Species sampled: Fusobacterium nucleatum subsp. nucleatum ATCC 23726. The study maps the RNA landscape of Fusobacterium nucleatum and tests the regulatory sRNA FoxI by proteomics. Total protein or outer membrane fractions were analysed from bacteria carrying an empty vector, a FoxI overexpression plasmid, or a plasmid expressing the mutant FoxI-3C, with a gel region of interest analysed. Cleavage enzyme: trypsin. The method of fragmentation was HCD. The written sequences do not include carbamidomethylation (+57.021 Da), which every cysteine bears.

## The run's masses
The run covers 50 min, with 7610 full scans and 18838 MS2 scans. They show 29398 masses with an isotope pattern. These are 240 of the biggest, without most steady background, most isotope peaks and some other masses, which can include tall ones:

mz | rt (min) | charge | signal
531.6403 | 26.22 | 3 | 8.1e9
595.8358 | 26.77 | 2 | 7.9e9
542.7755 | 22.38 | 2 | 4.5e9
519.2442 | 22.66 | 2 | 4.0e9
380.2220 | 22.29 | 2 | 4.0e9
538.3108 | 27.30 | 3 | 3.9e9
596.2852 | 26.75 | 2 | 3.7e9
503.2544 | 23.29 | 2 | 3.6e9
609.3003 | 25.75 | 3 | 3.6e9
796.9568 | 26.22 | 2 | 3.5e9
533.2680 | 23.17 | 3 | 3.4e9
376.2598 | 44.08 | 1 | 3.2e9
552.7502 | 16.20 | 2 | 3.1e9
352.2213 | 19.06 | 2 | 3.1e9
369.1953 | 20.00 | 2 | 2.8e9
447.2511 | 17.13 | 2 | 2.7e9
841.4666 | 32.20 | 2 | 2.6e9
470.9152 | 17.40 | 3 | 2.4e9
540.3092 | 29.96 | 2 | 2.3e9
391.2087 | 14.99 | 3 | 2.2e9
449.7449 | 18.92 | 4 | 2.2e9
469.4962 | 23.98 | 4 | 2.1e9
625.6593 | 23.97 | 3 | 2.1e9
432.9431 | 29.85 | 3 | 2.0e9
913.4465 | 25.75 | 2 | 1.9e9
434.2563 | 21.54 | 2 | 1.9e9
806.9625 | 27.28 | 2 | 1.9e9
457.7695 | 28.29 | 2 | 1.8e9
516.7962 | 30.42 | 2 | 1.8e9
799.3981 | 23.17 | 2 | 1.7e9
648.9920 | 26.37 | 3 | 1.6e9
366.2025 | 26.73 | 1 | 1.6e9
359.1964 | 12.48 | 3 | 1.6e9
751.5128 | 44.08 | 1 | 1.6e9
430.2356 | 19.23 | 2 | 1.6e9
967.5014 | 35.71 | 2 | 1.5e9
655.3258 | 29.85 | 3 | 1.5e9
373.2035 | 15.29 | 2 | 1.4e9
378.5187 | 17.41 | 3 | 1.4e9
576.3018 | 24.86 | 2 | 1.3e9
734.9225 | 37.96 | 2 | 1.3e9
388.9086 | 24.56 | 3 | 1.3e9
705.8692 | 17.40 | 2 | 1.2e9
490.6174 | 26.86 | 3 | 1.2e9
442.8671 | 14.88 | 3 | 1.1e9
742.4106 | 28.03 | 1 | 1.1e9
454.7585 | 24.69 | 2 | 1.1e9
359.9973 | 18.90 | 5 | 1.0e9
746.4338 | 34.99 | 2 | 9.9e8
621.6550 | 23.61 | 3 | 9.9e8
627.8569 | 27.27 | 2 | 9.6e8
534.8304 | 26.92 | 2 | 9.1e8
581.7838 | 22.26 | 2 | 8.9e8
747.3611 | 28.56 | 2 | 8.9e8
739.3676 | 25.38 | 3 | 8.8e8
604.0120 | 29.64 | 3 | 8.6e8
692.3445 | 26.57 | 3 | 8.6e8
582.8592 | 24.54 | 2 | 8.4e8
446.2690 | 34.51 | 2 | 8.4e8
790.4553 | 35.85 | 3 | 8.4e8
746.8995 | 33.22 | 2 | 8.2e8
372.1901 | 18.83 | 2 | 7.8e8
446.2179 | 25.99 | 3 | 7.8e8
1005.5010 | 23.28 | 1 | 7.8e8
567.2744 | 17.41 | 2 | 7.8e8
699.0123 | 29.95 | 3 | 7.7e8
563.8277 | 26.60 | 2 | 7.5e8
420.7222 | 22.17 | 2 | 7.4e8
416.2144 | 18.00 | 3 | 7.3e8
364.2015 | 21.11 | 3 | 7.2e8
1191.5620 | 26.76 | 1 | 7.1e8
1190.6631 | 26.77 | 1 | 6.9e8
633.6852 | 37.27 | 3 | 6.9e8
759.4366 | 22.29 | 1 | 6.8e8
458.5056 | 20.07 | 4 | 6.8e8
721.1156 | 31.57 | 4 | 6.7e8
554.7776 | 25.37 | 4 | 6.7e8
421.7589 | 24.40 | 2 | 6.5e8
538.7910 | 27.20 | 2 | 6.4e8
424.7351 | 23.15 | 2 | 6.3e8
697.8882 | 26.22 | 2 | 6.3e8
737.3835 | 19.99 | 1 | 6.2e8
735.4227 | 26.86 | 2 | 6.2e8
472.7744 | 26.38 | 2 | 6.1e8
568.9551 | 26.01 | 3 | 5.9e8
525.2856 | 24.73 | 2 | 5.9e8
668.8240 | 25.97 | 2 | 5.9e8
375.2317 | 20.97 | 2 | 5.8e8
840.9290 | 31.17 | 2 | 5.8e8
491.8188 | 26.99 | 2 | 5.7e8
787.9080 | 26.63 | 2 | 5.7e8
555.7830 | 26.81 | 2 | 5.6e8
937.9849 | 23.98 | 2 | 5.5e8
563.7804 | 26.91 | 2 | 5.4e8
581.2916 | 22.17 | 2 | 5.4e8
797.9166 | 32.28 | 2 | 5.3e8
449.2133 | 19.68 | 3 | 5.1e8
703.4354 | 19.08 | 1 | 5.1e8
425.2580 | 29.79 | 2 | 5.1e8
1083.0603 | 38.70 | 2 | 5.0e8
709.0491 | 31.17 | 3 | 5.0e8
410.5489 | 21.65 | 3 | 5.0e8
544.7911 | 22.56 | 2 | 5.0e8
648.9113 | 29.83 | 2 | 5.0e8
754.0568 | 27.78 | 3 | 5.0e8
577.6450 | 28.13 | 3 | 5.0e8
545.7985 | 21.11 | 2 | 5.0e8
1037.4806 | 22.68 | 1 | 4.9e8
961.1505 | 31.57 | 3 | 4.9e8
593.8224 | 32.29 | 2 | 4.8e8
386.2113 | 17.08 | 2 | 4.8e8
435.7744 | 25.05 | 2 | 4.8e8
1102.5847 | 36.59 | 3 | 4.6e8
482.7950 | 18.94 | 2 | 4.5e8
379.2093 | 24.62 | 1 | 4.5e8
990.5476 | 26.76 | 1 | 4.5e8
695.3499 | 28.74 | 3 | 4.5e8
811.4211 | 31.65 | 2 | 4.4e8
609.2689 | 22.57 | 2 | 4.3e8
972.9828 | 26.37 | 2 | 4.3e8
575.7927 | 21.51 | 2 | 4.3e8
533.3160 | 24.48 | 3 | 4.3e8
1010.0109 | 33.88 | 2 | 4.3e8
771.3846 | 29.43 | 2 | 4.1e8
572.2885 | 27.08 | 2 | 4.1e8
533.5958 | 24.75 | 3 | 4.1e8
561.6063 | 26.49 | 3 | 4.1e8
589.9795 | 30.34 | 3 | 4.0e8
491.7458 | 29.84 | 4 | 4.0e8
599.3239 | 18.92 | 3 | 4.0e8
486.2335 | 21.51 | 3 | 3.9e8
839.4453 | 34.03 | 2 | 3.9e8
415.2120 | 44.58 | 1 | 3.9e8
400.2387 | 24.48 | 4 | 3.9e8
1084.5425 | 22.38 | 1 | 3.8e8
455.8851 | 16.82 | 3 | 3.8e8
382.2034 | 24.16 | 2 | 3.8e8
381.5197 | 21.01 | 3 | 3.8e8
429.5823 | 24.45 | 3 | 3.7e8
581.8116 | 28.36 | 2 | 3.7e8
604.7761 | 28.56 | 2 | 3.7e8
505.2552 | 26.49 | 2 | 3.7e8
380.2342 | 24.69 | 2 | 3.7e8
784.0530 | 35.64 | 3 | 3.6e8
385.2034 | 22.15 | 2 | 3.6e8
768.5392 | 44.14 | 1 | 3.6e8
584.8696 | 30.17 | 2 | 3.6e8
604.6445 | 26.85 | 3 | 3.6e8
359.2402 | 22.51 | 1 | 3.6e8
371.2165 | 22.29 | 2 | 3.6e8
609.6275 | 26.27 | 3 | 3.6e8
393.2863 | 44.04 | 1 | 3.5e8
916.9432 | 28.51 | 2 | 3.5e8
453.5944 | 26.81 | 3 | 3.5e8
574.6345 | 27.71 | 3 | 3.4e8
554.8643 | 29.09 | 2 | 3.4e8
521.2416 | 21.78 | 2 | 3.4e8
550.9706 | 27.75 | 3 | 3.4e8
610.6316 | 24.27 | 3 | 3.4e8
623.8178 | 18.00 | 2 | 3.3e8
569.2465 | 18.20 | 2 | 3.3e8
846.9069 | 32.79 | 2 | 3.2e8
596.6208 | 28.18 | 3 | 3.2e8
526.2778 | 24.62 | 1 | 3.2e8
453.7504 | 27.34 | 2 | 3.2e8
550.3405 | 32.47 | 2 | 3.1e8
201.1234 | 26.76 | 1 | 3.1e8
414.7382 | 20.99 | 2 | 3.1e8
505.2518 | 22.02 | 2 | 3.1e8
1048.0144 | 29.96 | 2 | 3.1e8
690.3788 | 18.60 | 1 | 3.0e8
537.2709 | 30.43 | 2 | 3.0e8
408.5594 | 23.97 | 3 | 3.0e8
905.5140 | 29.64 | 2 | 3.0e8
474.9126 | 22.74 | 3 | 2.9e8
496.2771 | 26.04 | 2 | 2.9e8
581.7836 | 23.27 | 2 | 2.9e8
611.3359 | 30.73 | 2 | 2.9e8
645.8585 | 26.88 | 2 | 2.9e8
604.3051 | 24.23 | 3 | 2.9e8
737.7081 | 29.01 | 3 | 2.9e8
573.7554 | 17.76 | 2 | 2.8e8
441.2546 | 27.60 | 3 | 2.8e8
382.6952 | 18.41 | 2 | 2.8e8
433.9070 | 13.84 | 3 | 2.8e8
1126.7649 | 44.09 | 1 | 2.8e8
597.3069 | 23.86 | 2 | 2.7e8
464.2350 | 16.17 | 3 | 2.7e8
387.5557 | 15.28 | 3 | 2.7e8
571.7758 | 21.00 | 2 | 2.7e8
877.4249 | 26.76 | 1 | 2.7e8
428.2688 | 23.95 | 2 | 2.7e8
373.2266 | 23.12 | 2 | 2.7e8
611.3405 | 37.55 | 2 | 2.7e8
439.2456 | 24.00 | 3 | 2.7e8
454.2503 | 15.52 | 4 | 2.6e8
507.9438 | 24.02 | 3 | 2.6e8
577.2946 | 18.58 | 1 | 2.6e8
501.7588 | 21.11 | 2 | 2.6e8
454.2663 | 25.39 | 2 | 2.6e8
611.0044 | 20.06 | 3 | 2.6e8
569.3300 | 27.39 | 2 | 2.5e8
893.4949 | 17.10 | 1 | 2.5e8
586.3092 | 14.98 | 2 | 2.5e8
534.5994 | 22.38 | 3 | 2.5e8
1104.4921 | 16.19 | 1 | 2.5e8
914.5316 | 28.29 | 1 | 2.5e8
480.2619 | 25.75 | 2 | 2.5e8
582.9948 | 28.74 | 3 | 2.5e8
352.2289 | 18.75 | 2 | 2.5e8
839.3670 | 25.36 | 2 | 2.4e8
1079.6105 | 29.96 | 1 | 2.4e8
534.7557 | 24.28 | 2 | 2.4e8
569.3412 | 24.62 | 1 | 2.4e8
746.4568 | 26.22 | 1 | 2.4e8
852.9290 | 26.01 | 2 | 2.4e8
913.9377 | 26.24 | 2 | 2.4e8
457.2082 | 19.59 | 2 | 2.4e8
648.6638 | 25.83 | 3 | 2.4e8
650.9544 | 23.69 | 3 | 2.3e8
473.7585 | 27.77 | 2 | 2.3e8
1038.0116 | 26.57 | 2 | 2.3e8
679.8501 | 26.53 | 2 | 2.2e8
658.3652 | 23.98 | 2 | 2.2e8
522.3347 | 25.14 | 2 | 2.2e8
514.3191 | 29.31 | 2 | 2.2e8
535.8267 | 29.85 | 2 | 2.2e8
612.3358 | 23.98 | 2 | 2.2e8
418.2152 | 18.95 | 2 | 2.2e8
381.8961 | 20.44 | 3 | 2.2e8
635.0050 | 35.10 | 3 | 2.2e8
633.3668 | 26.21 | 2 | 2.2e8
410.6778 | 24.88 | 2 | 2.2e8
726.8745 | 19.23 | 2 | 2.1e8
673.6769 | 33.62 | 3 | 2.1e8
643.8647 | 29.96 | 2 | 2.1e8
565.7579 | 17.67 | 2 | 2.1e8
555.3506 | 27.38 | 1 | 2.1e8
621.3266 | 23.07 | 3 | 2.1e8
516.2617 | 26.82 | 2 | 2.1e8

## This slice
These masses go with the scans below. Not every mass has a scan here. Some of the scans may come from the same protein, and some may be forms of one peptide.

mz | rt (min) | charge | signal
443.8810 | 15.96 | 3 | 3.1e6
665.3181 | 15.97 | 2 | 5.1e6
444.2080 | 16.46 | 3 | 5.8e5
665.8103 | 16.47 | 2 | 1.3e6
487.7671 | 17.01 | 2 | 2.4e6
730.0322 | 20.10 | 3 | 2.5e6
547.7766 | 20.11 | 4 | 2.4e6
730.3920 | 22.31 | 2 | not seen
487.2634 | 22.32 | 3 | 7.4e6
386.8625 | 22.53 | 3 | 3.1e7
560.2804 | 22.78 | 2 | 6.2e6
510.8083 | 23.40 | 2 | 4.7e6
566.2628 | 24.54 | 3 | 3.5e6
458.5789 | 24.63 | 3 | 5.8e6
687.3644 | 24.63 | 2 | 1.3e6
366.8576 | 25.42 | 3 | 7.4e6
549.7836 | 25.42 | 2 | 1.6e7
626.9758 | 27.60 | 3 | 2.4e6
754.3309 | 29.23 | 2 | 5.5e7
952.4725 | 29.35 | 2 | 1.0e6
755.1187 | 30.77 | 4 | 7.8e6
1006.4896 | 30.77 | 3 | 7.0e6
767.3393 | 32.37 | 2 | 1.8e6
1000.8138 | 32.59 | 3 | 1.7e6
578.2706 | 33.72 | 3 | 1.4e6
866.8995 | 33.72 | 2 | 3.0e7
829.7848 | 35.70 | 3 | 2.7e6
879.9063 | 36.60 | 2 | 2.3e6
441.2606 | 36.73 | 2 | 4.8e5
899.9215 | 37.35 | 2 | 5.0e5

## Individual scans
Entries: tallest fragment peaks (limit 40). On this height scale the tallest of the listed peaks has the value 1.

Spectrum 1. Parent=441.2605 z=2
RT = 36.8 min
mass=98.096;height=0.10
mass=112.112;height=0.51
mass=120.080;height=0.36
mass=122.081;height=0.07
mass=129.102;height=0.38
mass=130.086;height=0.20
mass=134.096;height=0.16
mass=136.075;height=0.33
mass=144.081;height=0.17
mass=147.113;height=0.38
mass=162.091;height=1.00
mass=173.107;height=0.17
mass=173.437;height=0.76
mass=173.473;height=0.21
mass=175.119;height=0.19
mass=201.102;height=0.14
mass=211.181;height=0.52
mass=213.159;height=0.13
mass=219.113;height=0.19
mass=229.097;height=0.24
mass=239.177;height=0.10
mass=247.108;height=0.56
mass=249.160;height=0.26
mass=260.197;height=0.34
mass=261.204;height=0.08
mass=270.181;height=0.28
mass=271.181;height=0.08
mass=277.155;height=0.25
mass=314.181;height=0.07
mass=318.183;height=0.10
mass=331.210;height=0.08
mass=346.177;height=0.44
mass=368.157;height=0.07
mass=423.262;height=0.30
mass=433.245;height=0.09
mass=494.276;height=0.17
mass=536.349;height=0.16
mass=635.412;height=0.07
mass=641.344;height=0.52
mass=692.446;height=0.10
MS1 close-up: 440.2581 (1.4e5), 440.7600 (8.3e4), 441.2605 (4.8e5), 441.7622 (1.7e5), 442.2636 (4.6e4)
Assignment: (+42.01)-FGVIYLK, 0.90
Fragment ions:
| m/z | ion |
|---|---|
| 120.080 | F immonium |
| 129.102 | y1-18 |
| 130.086 | y1-17 |
| 136.075 | Y immonium |
| 147.113 | y1 |
| 162.091 | a1 |
| 213.159 | int VI |
| 219.113 | a2 |
| 229.097 | b2-18 |
| 247.108 | b2 |
| 249.160 | int IY-28 |
| 260.197 | y2 |
| 270.181 | int GVI |
| 277.155 | int IY |
| 318.183 | a3 |
| 346.177 | b3 |
| 423.262 | y3 |
| 433.245 | int GVIY |
| 536.349 | y4 |
| 635.412 | y5 |
| 692.446 | y6 |

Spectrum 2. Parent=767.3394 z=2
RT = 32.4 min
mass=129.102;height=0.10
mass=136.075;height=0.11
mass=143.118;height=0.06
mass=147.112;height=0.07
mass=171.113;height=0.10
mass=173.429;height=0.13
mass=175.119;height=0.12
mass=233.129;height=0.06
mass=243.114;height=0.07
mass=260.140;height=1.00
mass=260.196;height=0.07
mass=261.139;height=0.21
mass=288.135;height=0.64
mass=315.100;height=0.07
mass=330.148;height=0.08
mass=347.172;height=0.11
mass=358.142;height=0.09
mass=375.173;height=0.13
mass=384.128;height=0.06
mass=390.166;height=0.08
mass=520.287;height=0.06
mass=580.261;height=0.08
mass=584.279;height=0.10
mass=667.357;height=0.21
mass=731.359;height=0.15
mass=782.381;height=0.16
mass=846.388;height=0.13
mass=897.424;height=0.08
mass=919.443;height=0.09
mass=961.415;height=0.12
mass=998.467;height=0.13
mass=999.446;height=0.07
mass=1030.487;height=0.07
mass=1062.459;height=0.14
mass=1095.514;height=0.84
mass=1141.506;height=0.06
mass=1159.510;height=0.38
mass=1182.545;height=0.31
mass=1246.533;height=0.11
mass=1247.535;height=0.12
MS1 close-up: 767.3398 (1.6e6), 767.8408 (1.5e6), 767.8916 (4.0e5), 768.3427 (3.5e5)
Assignment: (+26.02)-NFSPTDDFYM(+15.99)VR, 0.85
Fragment ions:
| m/z | ion |
|---|---|
| 136.075 | Y immonium |
| 175.119 | y1 |
| 260.140 | a2 |
| 288.135 | b2 |
| 347.172 | a3 |
| 358.142 | b3-17 |
| 375.173 | b3 |
| 520.287 | y4-64 |
| 580.261 | y9^2+ |
| 584.279 | y4 |
| 667.357 | y5-64 |
| 731.359 | y5 |
| 782.381 | y6-64 |
| 846.388 | y6 |
| 961.415 | y7 |
| 998.467 | y8-64 |
| 1062.459 | y8 |
| 1095.514 | y9-64 |
| 1141.506 | y9-18 |
| 1159.510 | y9 |
| 1182.545 | y10-64 |
| 1246.533 | y10 |
| 1247.535 | y10 isotope |

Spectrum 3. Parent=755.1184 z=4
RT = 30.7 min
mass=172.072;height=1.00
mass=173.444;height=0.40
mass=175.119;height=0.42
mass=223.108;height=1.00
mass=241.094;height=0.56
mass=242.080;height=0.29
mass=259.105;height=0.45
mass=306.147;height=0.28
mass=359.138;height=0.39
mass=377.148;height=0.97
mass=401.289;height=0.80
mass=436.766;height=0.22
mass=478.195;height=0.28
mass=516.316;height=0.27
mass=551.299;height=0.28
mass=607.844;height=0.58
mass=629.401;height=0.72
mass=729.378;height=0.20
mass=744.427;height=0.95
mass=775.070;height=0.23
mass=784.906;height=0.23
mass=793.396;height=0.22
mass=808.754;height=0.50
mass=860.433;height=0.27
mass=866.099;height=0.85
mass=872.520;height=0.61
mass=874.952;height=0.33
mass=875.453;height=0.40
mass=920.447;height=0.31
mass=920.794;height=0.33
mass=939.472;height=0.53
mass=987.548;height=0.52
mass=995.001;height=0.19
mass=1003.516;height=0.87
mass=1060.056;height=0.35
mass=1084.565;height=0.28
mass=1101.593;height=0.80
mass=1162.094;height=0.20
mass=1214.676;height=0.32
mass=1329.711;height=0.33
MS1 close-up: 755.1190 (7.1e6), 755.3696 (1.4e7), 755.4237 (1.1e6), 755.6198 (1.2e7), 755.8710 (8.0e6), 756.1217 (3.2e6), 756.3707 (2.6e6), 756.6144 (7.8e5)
Assignment: GNSYGDTGFIKEYQQDLNDKDLDIIR, 0.99
Fragment ions:
| m/z | ion |
|---|---|
| 172.072 | b2 |
| 175.119 | y1 |
| 241.094 | b3-18 |
| 242.080 | b3-17 |
| 259.105 | b3 |
| 306.147 | int TGF |
| 401.289 | y3 |
| 436.766 | y7^2+ |
| 516.316 | y4 |
| 551.299 | y9^2+ |
| 607.844 | y10^2+ |
| 629.401 | y5 |
| 729.378 | y12^2+ |
| 744.427 | y6 |
| 775.070 | y19^3+ |
| 784.906 | y13-17^2+ |
| 808.754 | y20^3+ |
| 866.099 | y22^3+ |
| 872.520 | y7 |
| 874.952 | y14^2+ |
| 875.453 | y14^2+ isotope |
| 939.472 | y15^2+ |
| 987.548 | y8 |
| 995.001 | y16-17^2+ |
| 1003.516 | y16^2+ |
| 1060.056 | y17^2+ |
| 1084.565 | y9-17 |
| 1101.593 | y9 |
| 1162.094 | y19^2+ |
| 1214.676 | y10 |
| 1329.711 | y11 |

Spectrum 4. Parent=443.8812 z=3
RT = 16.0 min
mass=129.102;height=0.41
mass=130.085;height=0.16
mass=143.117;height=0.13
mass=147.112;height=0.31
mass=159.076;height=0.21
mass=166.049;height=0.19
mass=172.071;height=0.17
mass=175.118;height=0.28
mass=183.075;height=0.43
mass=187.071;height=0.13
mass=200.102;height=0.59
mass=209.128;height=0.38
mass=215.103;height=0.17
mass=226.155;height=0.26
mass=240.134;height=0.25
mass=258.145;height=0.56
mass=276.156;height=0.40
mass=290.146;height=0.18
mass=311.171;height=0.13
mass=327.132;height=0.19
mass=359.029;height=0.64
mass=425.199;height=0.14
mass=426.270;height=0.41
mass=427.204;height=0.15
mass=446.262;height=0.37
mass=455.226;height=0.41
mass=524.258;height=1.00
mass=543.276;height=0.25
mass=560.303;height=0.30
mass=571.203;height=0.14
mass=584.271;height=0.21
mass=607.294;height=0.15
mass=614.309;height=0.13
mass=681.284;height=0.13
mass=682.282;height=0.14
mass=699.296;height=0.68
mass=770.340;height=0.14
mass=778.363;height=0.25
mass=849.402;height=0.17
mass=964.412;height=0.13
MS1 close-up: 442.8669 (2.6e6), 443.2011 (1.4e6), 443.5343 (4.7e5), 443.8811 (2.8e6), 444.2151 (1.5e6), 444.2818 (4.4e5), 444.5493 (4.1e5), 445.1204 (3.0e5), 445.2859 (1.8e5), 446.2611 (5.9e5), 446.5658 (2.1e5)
Assignment: KPNDEDANGIEK, 0.99
Fragment ions:
| m/z | ion |
|---|---|
| 129.102 | y1-18 |
| 130.085 | y1-17 |
| 147.112 | y1 |
| 159.076 | int DA-28 |
| 172.071 | int NG |
| 187.071 | int DA |
| 209.128 | b2-17 |
| 226.155 | b2 |
| 258.145 | y2-18 |
| 276.156 | y2 |
| 327.132 | int PND |
| 446.262 | y4 |
| 455.226 | b4 |
| 543.276 | y5-17 |
| 560.303 | y5 |
| 571.203 | int PNDED |
| 584.271 | b5 |
| 614.309 | y6-17 |
| 681.284 | b6-18 |
| 699.296 | b6 |
| 770.340 | b7 |

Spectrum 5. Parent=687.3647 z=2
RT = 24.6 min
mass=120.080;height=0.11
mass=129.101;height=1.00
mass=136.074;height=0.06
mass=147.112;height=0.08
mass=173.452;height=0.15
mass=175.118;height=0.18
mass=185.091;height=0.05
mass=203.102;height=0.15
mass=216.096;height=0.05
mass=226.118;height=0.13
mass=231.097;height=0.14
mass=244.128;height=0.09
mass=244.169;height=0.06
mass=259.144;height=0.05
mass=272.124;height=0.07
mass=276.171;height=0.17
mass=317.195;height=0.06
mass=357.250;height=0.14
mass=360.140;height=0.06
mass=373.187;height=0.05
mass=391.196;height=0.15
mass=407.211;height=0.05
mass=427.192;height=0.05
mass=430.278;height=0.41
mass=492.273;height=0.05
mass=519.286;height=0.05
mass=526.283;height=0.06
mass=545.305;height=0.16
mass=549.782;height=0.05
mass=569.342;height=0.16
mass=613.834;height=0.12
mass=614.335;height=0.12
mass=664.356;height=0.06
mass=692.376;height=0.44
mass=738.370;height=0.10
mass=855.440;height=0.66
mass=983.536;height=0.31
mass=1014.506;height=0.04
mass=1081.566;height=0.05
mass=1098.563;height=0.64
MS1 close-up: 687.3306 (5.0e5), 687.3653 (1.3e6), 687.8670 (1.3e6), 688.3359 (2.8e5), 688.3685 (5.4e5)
Assignment: FKDKYFDIAAR, 0.99
Fragment ions:
| m/z | ion |
|---|---|
| 120.080 | F immonium |
| 136.074 | Y immonium |
| 175.118 | y1 |
| 244.128 | int KD |
| 259.144 | b2-17 |
| 276.171 | b2 |
| 317.195 | y3 |
| 373.187 | b3-18 |
| 391.196 | b3 |
| 430.278 | y4 |
| 492.273 | y8^2+ |
| 519.286 | b4 |
| 545.305 | y5 |
| 549.782 | y9^2+ |
| 613.834 | y10^2+ |
| 614.335 | y10^2+ isotope |
| 664.356 | b5-18 |
| 692.376 | y6 |
| 855.440 | y7 |
| 983.536 | y8 |
| 1098.563 | y9 |

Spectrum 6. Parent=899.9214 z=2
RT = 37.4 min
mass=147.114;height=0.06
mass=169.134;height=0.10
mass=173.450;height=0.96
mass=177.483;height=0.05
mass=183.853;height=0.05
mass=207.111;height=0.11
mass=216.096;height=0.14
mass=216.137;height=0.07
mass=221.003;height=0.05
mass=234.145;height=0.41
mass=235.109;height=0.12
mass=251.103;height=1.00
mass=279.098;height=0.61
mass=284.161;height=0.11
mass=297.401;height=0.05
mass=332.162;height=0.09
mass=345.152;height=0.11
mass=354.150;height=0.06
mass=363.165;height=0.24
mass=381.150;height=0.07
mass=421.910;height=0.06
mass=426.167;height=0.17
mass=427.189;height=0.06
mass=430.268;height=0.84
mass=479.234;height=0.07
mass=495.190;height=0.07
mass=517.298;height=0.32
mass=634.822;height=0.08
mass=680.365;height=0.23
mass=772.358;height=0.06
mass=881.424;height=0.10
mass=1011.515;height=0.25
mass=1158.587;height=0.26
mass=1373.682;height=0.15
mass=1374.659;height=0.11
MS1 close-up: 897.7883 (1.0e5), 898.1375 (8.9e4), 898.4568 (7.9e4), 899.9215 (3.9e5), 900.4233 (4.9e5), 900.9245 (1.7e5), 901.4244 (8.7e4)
Assignment: DYFSQFIW(+31.99)YSPVSK, 0.90
Fragment ions:
| m/z | ion |
|---|---|
| 147.114 | y1 |
| 216.137 | y2-18 |
| 234.145 | y2 |
| 235.109 | int FS |
| 251.103 | a2 |
| 279.098 | b2 |
| 284.161 | int SPV |
| 332.162 | int IW(+31.99) |
| 363.165 | int FSQ |
| 426.167 | b3 |
| 430.268 | y4 |
| 479.234 | int FIW(+31.99) |
| 495.190 | b4-18 |
| 517.298 | y5 |
| 634.822 | y10-18^2+ |
| 680.365 | y6 |
| 1011.515 | y8 |
| 1158.587 | y9 |
| 1373.682 | y11 |

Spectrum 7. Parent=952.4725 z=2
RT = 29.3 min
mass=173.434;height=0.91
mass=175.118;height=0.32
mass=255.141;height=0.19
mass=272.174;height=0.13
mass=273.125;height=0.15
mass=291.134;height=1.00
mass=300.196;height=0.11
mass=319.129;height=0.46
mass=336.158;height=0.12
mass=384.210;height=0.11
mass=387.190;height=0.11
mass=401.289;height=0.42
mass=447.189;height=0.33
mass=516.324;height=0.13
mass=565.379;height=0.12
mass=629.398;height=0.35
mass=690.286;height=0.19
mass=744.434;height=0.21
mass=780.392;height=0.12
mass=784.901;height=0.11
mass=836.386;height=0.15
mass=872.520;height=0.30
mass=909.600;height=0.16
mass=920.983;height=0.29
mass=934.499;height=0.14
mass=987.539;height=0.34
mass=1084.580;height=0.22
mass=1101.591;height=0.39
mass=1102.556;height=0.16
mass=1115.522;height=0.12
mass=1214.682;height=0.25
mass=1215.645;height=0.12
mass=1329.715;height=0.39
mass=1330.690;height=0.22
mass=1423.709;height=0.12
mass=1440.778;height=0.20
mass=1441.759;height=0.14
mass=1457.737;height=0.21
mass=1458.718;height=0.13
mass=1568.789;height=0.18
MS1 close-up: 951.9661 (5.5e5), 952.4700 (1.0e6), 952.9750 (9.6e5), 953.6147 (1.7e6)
Against scan 3, the neutral mass is about 1113.51 Da lighter. Shared peaks include scan 3's y4, y5, y6, y7, y8, y9, y10 and y11.
Assignment: (+26.02)-EYQQDLNDKDLDIIR, 0.90
Fragment ions:
| m/z | ion |
|---|---|
| 175.118 | y1 |
| 291.134 | a2 |
| 319.129 | b2 |
| 401.289 | y3 |
| 447.189 | b3 |
| 516.324 | y4 |
| 629.398 | y5 |
| 690.286 | b5 |
| 744.434 | y6 |
| 784.901 | y13-17^2+ |
| 872.520 | y7 |
| 987.539 | y8 |
| 1084.580 | y9-17 |
| 1101.591 | y9 |
| 1214.682 | y10 |
| 1329.715 | y11 |
| 1457.737 | y12 |
| 1568.789 | y13-17 |

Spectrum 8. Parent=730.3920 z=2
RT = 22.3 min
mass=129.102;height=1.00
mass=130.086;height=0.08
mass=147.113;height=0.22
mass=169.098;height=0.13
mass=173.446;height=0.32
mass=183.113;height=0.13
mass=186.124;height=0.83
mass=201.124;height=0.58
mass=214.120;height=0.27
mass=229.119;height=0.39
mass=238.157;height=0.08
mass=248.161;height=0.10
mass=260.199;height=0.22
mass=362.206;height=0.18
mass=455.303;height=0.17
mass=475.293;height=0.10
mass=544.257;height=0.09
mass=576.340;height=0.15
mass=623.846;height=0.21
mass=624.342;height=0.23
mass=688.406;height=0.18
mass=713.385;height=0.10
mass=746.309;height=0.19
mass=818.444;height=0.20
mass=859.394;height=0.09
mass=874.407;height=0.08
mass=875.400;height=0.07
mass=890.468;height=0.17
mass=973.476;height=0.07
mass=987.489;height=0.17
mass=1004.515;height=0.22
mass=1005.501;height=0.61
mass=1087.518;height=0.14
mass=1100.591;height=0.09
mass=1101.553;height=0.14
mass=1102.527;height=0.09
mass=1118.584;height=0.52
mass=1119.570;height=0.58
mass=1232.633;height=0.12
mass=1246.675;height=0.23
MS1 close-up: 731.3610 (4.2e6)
Assignment: NVKIDSDSNNIIK, 0.99
Fragment ions:
| m/z | ion |
|---|---|
| 129.102 | y1-18 |
| 130.086 | y1-17 |
| 147.113 | y1 |
| 186.124 | a2 |
| 201.124 | int ID-28 |
| 214.120 | b2 |
| 229.119 | int ID |
| 260.199 | y2 |
| 455.303 | b4 |
| 544.257 | b10^2+ |
| 623.846 | y11^2+ |
| 624.342 | y11^2+ isotope |
| 688.406 | y6 |
| 890.468 | y8 |
| 973.476 | b9 |
| 987.489 | y9-18 |
| 1005.501 | y9 |
| 1087.518 | b10 |
| 1100.591 | y10-18 |
| 1101.553 | y10-17 |
| 1118.584 | y10 |
| 1246.675 | y11 |

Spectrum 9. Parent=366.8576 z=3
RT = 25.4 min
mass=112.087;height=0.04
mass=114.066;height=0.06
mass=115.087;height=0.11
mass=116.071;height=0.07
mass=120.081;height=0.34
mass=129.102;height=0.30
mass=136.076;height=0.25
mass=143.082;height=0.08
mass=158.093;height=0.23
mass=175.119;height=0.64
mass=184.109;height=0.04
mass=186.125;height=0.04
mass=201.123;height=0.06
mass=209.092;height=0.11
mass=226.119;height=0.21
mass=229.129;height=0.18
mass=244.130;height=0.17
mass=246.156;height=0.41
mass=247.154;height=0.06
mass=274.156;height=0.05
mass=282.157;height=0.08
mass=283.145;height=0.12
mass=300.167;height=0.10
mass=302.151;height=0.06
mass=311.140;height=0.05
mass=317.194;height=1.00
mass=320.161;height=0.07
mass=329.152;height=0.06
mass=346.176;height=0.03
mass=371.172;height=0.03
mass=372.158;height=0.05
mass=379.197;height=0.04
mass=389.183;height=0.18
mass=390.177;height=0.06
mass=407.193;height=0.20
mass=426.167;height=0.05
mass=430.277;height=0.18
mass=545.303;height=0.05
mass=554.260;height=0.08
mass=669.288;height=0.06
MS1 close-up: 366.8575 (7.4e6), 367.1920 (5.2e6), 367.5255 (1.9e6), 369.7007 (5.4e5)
Against scan 5, the neutral mass is about 275.16 Da lighter. Recurring here: scan 5's y1, y3, y4 and y5. Moved by the same mass: that scan's b4 to 244.130 (b2 here).
Assignment: DKYFDIAAR, 0.99
Fragment ions:
| m/z | ion |
|---|---|
| 112.087 | R-17 immonium |
| 115.087 | int AA-28 |
| 120.081 | F immonium |
| 136.076 | Y immonium |
| 143.082 | int AA |
| 158.093 | y1-17 |
| 175.119 | y1 |
| 226.119 | b2-18 |
| 229.129 | y2-17 |
| 244.130 | b2 |
| 246.156 | y2 |
| 283.145 | int YF-28 |
| 300.167 | y3-17 |
| 311.140 | int YF |
| 317.194 | y3 |
| 379.197 | a3 |
| 389.183 | b3-18 |
| 407.193 | b3 |
| 426.167 | int YFD |
| 430.277 | y4 |
| 545.303 | y5 |
| 554.260 | b4 |
| 669.288 | b5 |

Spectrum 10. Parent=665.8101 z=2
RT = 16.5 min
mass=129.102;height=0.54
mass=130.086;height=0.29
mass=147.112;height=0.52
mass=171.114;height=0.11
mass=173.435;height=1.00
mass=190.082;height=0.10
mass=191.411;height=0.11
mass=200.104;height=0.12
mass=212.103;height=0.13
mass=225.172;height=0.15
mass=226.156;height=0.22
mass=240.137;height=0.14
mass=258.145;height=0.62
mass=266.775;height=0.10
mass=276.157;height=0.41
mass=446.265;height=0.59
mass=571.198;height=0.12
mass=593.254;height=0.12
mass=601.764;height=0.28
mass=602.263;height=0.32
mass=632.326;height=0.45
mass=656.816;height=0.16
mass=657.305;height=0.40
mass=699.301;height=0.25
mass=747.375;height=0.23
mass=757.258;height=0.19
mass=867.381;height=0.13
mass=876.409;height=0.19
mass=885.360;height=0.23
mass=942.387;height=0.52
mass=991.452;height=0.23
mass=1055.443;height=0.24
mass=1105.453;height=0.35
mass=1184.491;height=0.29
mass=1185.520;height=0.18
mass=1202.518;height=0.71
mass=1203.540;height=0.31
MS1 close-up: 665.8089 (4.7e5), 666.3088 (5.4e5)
Against scan 4, this peptide measures about 0.98 Da heavier. Shared peaks include that scan's b2, b6, y1, y2 and y4.
Assignment: KPNDEDAN(+0.98)GIEK, 0.99
Fragment ions:
| m/z | ion |
|---|---|
| 129.102 | y1-18 |
| 130.086 | y1-17 |
| 147.112 | y1 |
| 171.114 | int GI |
| 212.103 | int PN |
| 226.156 | b2 |
| 258.145 | y2-18 |
| 276.157 | y2 |
| 446.265 | y4 |
| 571.198 | int PNDED |
| 593.254 | y11-17^2+ |
| 601.764 | y11^2+ |
| 602.263 | y11^2+ isotope |
| 632.326 | y6 |
| 656.816 | prec-18^2+ |
| 657.305 | prec-17^2+ |
| 699.301 | b6 |
| 876.409 | y8 |
| 885.360 | b8 |
| 942.387 | b9 |
| 1055.443 | b10 |
| 1105.453 | y10 |
| 1184.491 | b11 |
| 1202.518 | y11 |

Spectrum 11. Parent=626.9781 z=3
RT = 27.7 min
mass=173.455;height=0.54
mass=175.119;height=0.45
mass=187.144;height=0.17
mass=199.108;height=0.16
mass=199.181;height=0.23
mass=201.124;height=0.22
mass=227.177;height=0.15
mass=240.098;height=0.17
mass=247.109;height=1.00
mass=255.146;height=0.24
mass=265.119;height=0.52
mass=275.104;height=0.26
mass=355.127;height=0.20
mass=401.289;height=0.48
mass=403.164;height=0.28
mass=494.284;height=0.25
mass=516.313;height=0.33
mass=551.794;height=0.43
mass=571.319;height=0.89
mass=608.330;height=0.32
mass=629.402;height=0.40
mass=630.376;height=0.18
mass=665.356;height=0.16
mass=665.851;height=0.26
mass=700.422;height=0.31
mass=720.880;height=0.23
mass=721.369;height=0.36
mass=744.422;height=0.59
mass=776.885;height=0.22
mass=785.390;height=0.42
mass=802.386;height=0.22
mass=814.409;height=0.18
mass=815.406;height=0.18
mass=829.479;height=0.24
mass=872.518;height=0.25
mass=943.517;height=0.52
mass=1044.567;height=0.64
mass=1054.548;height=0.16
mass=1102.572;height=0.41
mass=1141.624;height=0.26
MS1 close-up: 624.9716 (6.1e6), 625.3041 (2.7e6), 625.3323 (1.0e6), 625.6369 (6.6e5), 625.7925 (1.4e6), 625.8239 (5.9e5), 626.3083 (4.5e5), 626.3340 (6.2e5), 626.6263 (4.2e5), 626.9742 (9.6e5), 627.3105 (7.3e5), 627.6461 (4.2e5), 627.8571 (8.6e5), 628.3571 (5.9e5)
Compared with scan 7, the neutral mass is about 25.02 Da lighter. Shared peaks include scan 7's y1, y3, y4, y5, y6 and y7.
Assignment: EYQQDLN(+0.98)DKDLDIIR, 0.90
Fragment ions:
| m/z | ion |
|---|---|
| 175.119 | y1 |
| 199.181 | int II-28 |
| 227.177 | int II |
| 265.119 | a2 |
| 275.104 | b2-18 |
| 401.289 | y3 |
| 403.164 | b3-18 |
| 494.284 | y8^2+ |
| 516.313 | y4 |
| 551.794 | y9^2+ |
| 608.330 | y10^2+ |
| 629.402 | y5 |
| 665.851 | y11^2+ |
| 720.880 | y12-18^2+ |
| 721.369 | y12-17^2+ |
| 744.422 | y6 |
| 785.390 | y13-17^2+ |
| 872.518 | y7 |
| 1102.572 | y9 |

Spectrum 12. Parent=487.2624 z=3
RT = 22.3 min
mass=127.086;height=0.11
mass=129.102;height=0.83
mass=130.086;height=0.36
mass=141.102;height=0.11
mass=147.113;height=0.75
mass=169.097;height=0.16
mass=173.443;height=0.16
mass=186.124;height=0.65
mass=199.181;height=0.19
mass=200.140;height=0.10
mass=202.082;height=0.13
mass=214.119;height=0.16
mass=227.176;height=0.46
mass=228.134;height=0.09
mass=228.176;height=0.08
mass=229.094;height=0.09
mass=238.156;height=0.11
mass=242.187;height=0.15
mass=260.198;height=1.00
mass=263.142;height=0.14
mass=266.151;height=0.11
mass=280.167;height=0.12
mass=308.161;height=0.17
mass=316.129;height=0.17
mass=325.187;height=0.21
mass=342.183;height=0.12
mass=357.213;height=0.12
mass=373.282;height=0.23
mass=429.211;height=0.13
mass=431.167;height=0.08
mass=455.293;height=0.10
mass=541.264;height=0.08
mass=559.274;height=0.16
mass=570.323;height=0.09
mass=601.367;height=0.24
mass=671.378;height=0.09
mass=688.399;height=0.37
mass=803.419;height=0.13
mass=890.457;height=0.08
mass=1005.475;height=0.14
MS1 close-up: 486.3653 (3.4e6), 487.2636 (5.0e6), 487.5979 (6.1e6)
Same neutral mass as scan 8, in a different charge state and at about the same time. Recurring here: scan 8's b2, b4, y1, y2, y6 and y8.
Assignment: NVKIDSDSNNIIK, 0.99
Fragment ions:
| m/z | ion |
|---|---|
| 129.102 | y1-18 |
| 130.086 | y1-17 |
| 147.113 | y1 |
| 186.124 | a2 |
| 199.181 | int II-28 |
| 200.140 | int NI-28 |
| 202.082 | int SN |
| 214.119 | b2 |
| 227.176 | int II |
| 228.134 | int NI |
| 228.176 | int II isotope |
| 229.094 | int NN |
| 242.187 | y2-18 |
| 260.198 | y2 |
| 325.187 | b3-17 |
| 357.213 | int KID |
| 373.282 | y3 |
| 429.211 | int SNNI |
| 455.293 | b4 |
| 570.323 | b5 |
| 601.367 | y5 |
| 671.378 | y6-17 |
| 688.399 | y6 |
| 803.419 | y7 |
| 890.457 | y8 |
| 1005.475 | y9 |

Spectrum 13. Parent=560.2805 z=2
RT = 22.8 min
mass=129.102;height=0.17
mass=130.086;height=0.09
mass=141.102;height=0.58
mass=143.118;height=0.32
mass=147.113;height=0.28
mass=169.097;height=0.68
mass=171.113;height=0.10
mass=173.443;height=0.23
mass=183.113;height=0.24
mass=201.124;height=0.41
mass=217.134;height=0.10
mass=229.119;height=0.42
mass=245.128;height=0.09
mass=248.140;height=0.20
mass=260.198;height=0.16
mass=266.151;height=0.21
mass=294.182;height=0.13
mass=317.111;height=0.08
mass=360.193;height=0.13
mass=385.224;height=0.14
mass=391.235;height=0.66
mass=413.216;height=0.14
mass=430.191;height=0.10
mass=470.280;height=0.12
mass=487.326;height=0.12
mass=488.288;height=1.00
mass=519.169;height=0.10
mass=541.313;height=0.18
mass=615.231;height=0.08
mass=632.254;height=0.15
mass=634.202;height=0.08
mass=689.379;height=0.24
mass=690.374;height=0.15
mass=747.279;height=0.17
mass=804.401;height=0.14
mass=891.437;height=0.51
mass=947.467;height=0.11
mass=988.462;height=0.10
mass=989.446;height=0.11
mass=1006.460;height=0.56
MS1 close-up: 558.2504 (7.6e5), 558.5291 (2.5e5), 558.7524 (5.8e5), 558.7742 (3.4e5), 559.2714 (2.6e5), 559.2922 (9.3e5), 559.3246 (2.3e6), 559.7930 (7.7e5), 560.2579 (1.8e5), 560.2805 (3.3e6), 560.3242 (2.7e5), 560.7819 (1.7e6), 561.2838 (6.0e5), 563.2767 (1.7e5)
Compared with scan 8, this peptide measures about 340.22 Da lighter. Shared peaks include that scan's y1 and y2. Shifted by that mass: that scan's b10 to 747.279 (b7 here).
Assignment: IDSDSN(+0.98)NIIK, 0.85 or IDSDSNN(+0.98)IIK, 0.10
Too few site-determining ions to place the modification firmly.
Fragment ions, assuming the first:
| m/z | ion |
|---|---|
| 129.102 | y1-18 |
| 130.086 | y1-17 |
| 147.113 | y1 |
| 201.124 | a2 |
| 229.119 | b2 |
| 260.198 | y2 |
| 317.111 | int SN(+0.98)N |
| 430.191 | int SN(+0.98)NI |
| 487.326 | y4 |
| 615.231 | b6-18 |
| 689.379 | y6 |
| 747.279 | b7 |
| 804.401 | y7 |
| 891.437 | y8 |
| 988.462 | y9-18 |
| 989.446 | y9-17 |
| 1006.460 | y9 |

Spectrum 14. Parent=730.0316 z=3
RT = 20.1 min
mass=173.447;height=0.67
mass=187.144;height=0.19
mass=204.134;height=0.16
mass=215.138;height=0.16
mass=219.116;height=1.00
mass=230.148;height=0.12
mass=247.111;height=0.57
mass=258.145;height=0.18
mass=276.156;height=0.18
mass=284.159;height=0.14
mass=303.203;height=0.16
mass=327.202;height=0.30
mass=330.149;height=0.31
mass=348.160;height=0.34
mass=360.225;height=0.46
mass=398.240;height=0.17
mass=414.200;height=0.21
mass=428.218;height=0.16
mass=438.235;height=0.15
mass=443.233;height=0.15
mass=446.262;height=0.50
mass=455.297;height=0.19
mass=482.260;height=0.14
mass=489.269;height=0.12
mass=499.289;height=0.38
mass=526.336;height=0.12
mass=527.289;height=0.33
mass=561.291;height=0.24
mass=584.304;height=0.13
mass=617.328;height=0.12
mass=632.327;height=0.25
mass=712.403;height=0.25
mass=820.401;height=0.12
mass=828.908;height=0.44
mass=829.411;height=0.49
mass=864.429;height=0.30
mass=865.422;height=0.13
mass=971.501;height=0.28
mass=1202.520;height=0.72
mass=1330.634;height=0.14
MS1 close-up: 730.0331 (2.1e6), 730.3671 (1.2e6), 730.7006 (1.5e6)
Relative to scan 10, the neutral mass is about 857.47 Da heavier. The peaks in common include scan 10's y2, y4, y6 and y11.
Assignment: M(+15.99)VTIAPTKKPNDEDAN(+0.98)GIEK, 0.99
Fragment ions:
| m/z | ion |
|---|---|
| 187.144 | int TI-28 |
| 215.138 | int TI |
| 219.116 | a2 |
| 230.148 | int TK |
| 247.111 | b2 |
| 258.145 | y2-18 |
| 276.156 | y2 |
| 284.159 | b3-64 |
| 327.202 | int PTK |
| 330.149 | b3-18 |
| 348.160 | b3 |
| 398.240 | int APTK |
| 443.233 | b4-18 |
| 446.262 | y4 |
| 455.297 | int PTKK |
| 561.291 | y5 |
| 632.327 | y6 |
| 820.401 | y15-17^2+ |
| 828.908 | y15^2+ |
| 829.411 | y15^2+ isotope |
| 864.429 | y16^2+ |
| 971.501 | y18^2+ |
| 1202.520 | y11 |

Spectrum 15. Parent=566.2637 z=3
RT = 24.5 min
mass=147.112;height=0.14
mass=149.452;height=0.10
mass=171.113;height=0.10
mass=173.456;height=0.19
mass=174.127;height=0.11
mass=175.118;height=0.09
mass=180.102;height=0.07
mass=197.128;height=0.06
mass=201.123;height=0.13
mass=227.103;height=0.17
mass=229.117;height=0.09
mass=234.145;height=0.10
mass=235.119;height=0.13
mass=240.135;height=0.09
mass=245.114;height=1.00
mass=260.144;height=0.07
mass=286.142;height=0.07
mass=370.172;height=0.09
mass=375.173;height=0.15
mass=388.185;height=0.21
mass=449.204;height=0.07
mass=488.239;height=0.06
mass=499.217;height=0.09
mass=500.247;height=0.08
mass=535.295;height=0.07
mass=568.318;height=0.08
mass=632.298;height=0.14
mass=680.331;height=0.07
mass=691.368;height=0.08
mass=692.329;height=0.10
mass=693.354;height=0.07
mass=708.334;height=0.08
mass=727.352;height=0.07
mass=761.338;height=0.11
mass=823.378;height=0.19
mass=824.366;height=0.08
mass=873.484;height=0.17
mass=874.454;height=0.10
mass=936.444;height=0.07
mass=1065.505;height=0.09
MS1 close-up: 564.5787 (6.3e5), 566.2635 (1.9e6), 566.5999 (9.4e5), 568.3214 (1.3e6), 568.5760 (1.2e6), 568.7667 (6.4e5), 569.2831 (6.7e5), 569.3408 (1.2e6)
Assignment: not identified

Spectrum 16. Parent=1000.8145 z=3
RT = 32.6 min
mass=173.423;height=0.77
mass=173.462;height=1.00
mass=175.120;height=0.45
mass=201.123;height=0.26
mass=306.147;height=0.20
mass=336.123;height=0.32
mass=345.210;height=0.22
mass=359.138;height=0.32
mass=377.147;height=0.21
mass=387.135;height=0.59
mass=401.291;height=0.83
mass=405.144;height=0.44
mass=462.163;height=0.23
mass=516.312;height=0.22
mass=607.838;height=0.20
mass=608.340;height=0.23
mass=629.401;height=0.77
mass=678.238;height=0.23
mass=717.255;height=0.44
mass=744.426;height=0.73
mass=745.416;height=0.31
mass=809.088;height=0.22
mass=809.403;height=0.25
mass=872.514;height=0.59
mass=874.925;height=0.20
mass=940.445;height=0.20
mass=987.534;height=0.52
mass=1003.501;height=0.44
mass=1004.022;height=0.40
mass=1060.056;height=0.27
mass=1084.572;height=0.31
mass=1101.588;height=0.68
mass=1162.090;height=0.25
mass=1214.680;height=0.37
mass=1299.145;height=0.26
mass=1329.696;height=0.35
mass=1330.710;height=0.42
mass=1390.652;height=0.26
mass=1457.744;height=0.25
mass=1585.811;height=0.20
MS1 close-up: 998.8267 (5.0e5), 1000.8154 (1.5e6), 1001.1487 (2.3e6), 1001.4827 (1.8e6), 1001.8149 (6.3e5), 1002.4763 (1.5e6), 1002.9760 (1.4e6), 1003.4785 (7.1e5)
Relative to scan 3, the neutral mass is about 17.02 Da lighter. Shared peaks include scan 3's y8, y9, y10, y10^2+, y11, y16^2+, y17^2+ and y19^2+.
Assignment: GN(-17.03)SYGDTGFIKEYQQDLNDKDLDIIR, 0.70
Fragment ions:
| m/z | ion |
|---|---|
| 175.120 | y1 |
| 306.147 | int TGF |
| 377.147 | a4 |
| 387.135 | b4-18 |
| 401.291 | y3 |
| 405.144 | b4 |
| 462.163 | b5 |
| 516.312 | y4 |
| 607.838 | y10^2+ |
| 608.340 | y10^2+ isotope |
| 629.401 | y5 |
| 678.238 | b7 |
| 717.255 | b8-18 |
| 744.426 | y6 |
| 872.514 | y7 |
| 987.534 | y8 |
| 1003.501 | y16^2+ |
| 1060.056 | y17^2+ |
| 1084.572 | y9-17 |
| 1101.588 | y9 |
| 1162.090 | y19^2+ |
| 1214.680 | y10 |
| 1329.696 | y11 |
| 1330.710 | y11 isotope |
| 1457.744 | y12 |
| 1585.811 | y13 |

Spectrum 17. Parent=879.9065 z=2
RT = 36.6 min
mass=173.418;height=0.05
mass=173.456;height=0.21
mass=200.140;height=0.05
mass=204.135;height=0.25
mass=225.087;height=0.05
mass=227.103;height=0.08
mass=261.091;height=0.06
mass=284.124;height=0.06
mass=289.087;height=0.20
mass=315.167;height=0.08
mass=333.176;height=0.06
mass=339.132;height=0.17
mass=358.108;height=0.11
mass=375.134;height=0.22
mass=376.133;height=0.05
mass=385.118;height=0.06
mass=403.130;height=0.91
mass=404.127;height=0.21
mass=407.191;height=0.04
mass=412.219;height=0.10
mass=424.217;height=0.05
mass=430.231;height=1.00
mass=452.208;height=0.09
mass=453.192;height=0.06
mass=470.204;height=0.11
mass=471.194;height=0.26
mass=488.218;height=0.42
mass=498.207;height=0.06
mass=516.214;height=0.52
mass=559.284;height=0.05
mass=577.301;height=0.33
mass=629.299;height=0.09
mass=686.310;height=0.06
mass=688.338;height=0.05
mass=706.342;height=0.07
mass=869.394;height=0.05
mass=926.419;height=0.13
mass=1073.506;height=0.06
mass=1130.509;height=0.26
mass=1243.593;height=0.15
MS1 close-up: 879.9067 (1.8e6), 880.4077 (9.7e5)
Assignment: (+26.02)-M(+15.99)DNILGFGYEFPEGK, 0.90
Fragment ions:
| m/z | ion |
|---|---|
| 204.135 | y2 |
| 225.087 | b2-64 |
| 227.103 | int PE |
| 261.091 | a2 |
| 284.124 | int PEG |
| 289.087 | b2 |
| 315.167 | y3-18 |
| 333.176 | y3 |
| 339.132 | b3-64 |
| 375.134 | a3 |
| 385.118 | b3-18 |
| 403.130 | b3 |
| 412.219 | y4-18 |
| 430.231 | y4 |
| 488.218 | a4 |
| 498.207 | b4-18 |
| 516.214 | b4 |
| 559.284 | y5-18 |
| 577.301 | y5 |
| 629.299 | b5 |
| 686.310 | b6 |
| 688.338 | y6-18 |
| 706.342 | y6 |
| 869.394 | y7 |
| 926.419 | y8 |
| 1073.506 | y9 |
| 1130.509 | y10 |
| 1243.593 | y11 |

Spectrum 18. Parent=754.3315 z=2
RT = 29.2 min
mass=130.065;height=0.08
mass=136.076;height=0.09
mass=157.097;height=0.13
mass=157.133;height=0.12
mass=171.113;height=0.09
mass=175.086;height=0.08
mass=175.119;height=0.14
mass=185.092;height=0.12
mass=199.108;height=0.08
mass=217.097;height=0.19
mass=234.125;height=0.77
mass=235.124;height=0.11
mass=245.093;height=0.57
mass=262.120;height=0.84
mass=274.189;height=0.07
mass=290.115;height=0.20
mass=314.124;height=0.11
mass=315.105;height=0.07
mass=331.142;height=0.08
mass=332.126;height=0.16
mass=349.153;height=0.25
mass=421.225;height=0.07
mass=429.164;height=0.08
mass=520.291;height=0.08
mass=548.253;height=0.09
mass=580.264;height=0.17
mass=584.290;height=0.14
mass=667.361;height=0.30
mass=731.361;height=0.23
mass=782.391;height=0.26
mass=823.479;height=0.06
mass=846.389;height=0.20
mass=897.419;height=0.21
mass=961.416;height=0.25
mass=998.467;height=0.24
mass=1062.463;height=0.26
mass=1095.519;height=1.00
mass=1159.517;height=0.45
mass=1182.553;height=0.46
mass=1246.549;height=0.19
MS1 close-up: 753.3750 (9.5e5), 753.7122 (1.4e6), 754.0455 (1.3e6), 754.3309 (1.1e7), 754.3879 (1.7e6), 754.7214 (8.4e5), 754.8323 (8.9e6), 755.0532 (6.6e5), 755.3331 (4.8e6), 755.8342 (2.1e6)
Compared with scan 2, the neutral mass is about 26.02 Da lighter. Recurring here: that scan's y4, y5, y6, y7, y8, y9, y9^2+ and y10. Moved by the same mass: that scan's b2 to 262.120, b3 to 349.153.
Assignment: NFSPTDDFYM(+15.99)VR, 0.99
Fragment ions:
| m/z | ion |
|---|---|
| 136.076 | Y immonium |
| 157.097 | int SP-28 |
| 171.113 | int PT-28 |
| 175.119 | y1 |
| 185.092 | int SP |
| 199.108 | int PT |
| 234.125 | a2 |
| 245.093 | b2-17 |
| 262.120 | b2 |
| 274.189 | y2 |
| 331.142 | b3-18 |
| 332.126 | b3-17 |
| 349.153 | b3 |
| 421.225 | y3 |
| 429.164 | int PTDD |
| 520.291 | y4-64 |
| 580.264 | y9^2+ |
| 584.290 | y4 |
| 667.361 | y5-64 |
| 731.361 | y5 |
| 782.391 | y6-64 |
| 846.389 | y6 |
| 897.419 | y7-64 |
| 961.416 | y7 |
| 998.467 | y8-64 |
| 1062.463 | y8 |
| 1095.519 | y9-64 |
| 1159.517 | y9 |
| 1182.553 | y10-64 |
| 1246.549 | y10 |

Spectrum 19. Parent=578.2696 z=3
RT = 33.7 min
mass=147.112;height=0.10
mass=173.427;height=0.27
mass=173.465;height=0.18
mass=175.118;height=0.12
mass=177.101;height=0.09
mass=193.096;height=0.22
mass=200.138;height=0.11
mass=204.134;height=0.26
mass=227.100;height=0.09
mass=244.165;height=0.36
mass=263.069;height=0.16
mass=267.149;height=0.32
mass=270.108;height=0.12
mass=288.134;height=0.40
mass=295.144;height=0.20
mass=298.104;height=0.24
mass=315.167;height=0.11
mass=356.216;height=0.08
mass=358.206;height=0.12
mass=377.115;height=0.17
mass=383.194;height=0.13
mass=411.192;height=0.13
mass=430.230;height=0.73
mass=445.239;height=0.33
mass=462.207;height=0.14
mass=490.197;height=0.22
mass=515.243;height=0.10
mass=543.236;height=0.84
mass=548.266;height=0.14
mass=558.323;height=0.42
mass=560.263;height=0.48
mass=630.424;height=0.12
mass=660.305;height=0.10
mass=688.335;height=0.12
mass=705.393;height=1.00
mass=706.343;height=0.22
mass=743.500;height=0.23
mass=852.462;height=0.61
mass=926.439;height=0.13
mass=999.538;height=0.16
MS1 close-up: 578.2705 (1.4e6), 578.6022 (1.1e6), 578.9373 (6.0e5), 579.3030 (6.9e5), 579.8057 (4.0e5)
Relative to scan 17, the neutral mass is about 26.01 Da lighter. Shared peaks include that scan's y2, y4 and y6. Moved by the same mass: that scan's b2 to 263.069, b3 to 377.115, b4 to 490.197, b6 to 660.305.
Assignment: M(+15.99)DNILGFGYEFPEGK, 0.99
Fragment ions:
| m/z | ion |
|---|---|
| 147.112 | y1 |
| 204.134 | y2 |
| 263.069 | b2 |
| 315.167 | y3-18 |
| 377.115 | b3 |
| 430.230 | y4 |
| 490.197 | b4 |
| 660.305 | b6 |
| 688.335 | y6-18 |
| 706.343 | y6 |

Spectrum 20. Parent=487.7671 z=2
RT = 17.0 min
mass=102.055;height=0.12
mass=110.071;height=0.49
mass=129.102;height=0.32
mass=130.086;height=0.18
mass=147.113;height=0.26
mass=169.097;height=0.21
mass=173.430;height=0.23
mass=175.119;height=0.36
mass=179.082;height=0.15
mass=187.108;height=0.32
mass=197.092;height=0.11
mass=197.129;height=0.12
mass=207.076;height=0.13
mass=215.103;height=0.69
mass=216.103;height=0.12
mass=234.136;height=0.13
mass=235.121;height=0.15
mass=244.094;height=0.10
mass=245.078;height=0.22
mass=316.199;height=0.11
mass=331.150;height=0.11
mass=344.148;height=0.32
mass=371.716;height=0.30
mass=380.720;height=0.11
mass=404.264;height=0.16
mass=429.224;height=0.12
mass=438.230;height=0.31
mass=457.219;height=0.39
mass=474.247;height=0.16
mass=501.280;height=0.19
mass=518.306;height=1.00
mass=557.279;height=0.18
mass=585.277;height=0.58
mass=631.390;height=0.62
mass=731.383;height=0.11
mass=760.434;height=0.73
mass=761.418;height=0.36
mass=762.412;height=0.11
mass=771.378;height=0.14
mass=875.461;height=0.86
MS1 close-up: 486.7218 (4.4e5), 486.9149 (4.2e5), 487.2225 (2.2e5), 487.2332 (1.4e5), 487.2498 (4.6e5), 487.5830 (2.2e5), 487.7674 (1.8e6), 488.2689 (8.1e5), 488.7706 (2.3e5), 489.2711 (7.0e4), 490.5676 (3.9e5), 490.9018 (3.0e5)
Assignment: VDEINTKR, 0.99
Fragment ions:
| m/z | ion |
|---|---|
| 102.055 | E immonium |
| 175.119 | y1 |
| 187.108 | a2 |
| 197.092 | b2-18 |
| 215.103 | b2 |
| 245.078 | int DE |
| 316.199 | y5^2+ |
| 344.148 | b3 |
| 371.716 | y6-18^2+ |
| 380.720 | y6^2+ |
| 404.264 | y3 |
| 429.224 | y7-18^2+ |
| 438.230 | y7^2+ |
| 501.280 | y4-17 |
| 518.306 | y4 |
| 631.390 | y5 |
| 760.434 | y6 |
| 875.461 | y7 |

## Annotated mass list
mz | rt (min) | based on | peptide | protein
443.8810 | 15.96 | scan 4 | KPNDEDANGIEK | YARHG domain-containing protein (D5RDF3)
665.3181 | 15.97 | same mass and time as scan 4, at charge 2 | KPNDEDANGIEK | YARHG domain-containing protein (D5RDF3)
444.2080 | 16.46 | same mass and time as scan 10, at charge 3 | KPNDEDAN(+0.98)GIEK | YARHG domain-containing protein (D5RDF3)
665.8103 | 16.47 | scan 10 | KPNDEDAN(+0.98)GIEK | YARHG domain-containing protein (D5RDF3)
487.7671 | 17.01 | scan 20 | VDEINTKR | YARHG domain-containing protein (D5RDF3)
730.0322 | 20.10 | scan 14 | M(+15.99)VTIAPTKKPNDEDAN(+0.98)GIEK | YARHG domain-containing protein (D5RDF3)
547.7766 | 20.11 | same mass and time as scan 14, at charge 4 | M(+15.99)VTIAPTKKPNDEDAN(+0.98)GIEK | YARHG domain-containing protein (D5RDF3)
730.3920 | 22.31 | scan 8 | NVKIDSDSNNIIK | YARHG domain-containing protein (D5RDF3)
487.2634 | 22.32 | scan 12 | NVKIDSDSNNIIK | YARHG domain-containing protein (D5RDF3)
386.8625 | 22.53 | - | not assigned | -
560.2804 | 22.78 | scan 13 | IDSDSN(+0.98)NIIK (site uncertain) | YARHG domain-containing protein (D5RDF3)
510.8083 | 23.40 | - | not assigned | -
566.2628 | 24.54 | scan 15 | not assigned | -
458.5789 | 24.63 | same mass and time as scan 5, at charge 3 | FKDKYFDIAAR | YARHG domain-containing protein (D5RDF3)
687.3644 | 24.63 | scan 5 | FKDKYFDIAAR | YARHG domain-containing protein (D5RDF3)
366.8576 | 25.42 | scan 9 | DKYFDIAAR | YARHG domain-containing protein (D5RDF3)
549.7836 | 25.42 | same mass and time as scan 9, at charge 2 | DKYFDIAAR | YARHG domain-containing protein (D5RDF3)
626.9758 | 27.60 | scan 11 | EYQQDLN(+0.98)DKDLDIIR | YARHG domain-containing protein (D5RDF3)
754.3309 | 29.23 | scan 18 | NFSPTDDFYM(+15.99)VR | YARHG domain-containing protein (D5RDF3)
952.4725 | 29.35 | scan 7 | (+26.02)-EYQQDLNDKDLDIIR | YARHG domain-containing protein (D5RDF3)
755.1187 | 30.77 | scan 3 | GNSYGDTGFIKEYQQDLNDKDLDIIR | YARHG domain-containing protein (D5RDF3)
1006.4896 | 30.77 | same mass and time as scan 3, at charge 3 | GNSYGDTGFIKEYQQDLNDKDLDIIR | YARHG domain-containing protein (D5RDF3)
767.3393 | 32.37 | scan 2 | (+26.02)-NFSPTDDFYM(+15.99)VR | YARHG domain-containing protein (D5RDF3)
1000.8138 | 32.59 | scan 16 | GN(-17.03)SYGDTGFIKEYQQDLNDKDLDIIR (uncertain) | YARHG domain-containing protein (D5RDF3), if the peptide is right
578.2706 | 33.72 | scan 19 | M(+15.99)DNILGFGYEFPEGK | YARHG domain-containing protein (D5RDF3)
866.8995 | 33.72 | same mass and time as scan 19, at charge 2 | M(+15.99)DNILGFGYEFPEGK | YARHG domain-containing protein (D5RDF3)
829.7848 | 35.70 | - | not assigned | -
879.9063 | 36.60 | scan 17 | (+26.02)-M(+15.99)DNILGFGYEFPEGK | YARHG domain-containing protein (D5RDF3)
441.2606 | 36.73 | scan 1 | (+42.01)-FGVIYLK | YARHG domain-containing protein (D5RDF3)
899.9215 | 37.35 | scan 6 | DYFSQFIW(+31.99)YSPVSK | YARHG domain-containing protein (D5RDF3)

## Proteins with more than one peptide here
- Scans 1, 2, 3, 4, 5, 6, 7, 8, 9, 10, 11, 12, 13, 14, 17, 18, 19 and 20: 13 peptides of YARHG domain-containing protein (HMPREF0397_1238, D5RDF3). These scans cover residues 234-260, 272-298, 304-340, 358-384 and 386-393 of its 395 residues. Scan 16 may belong here too.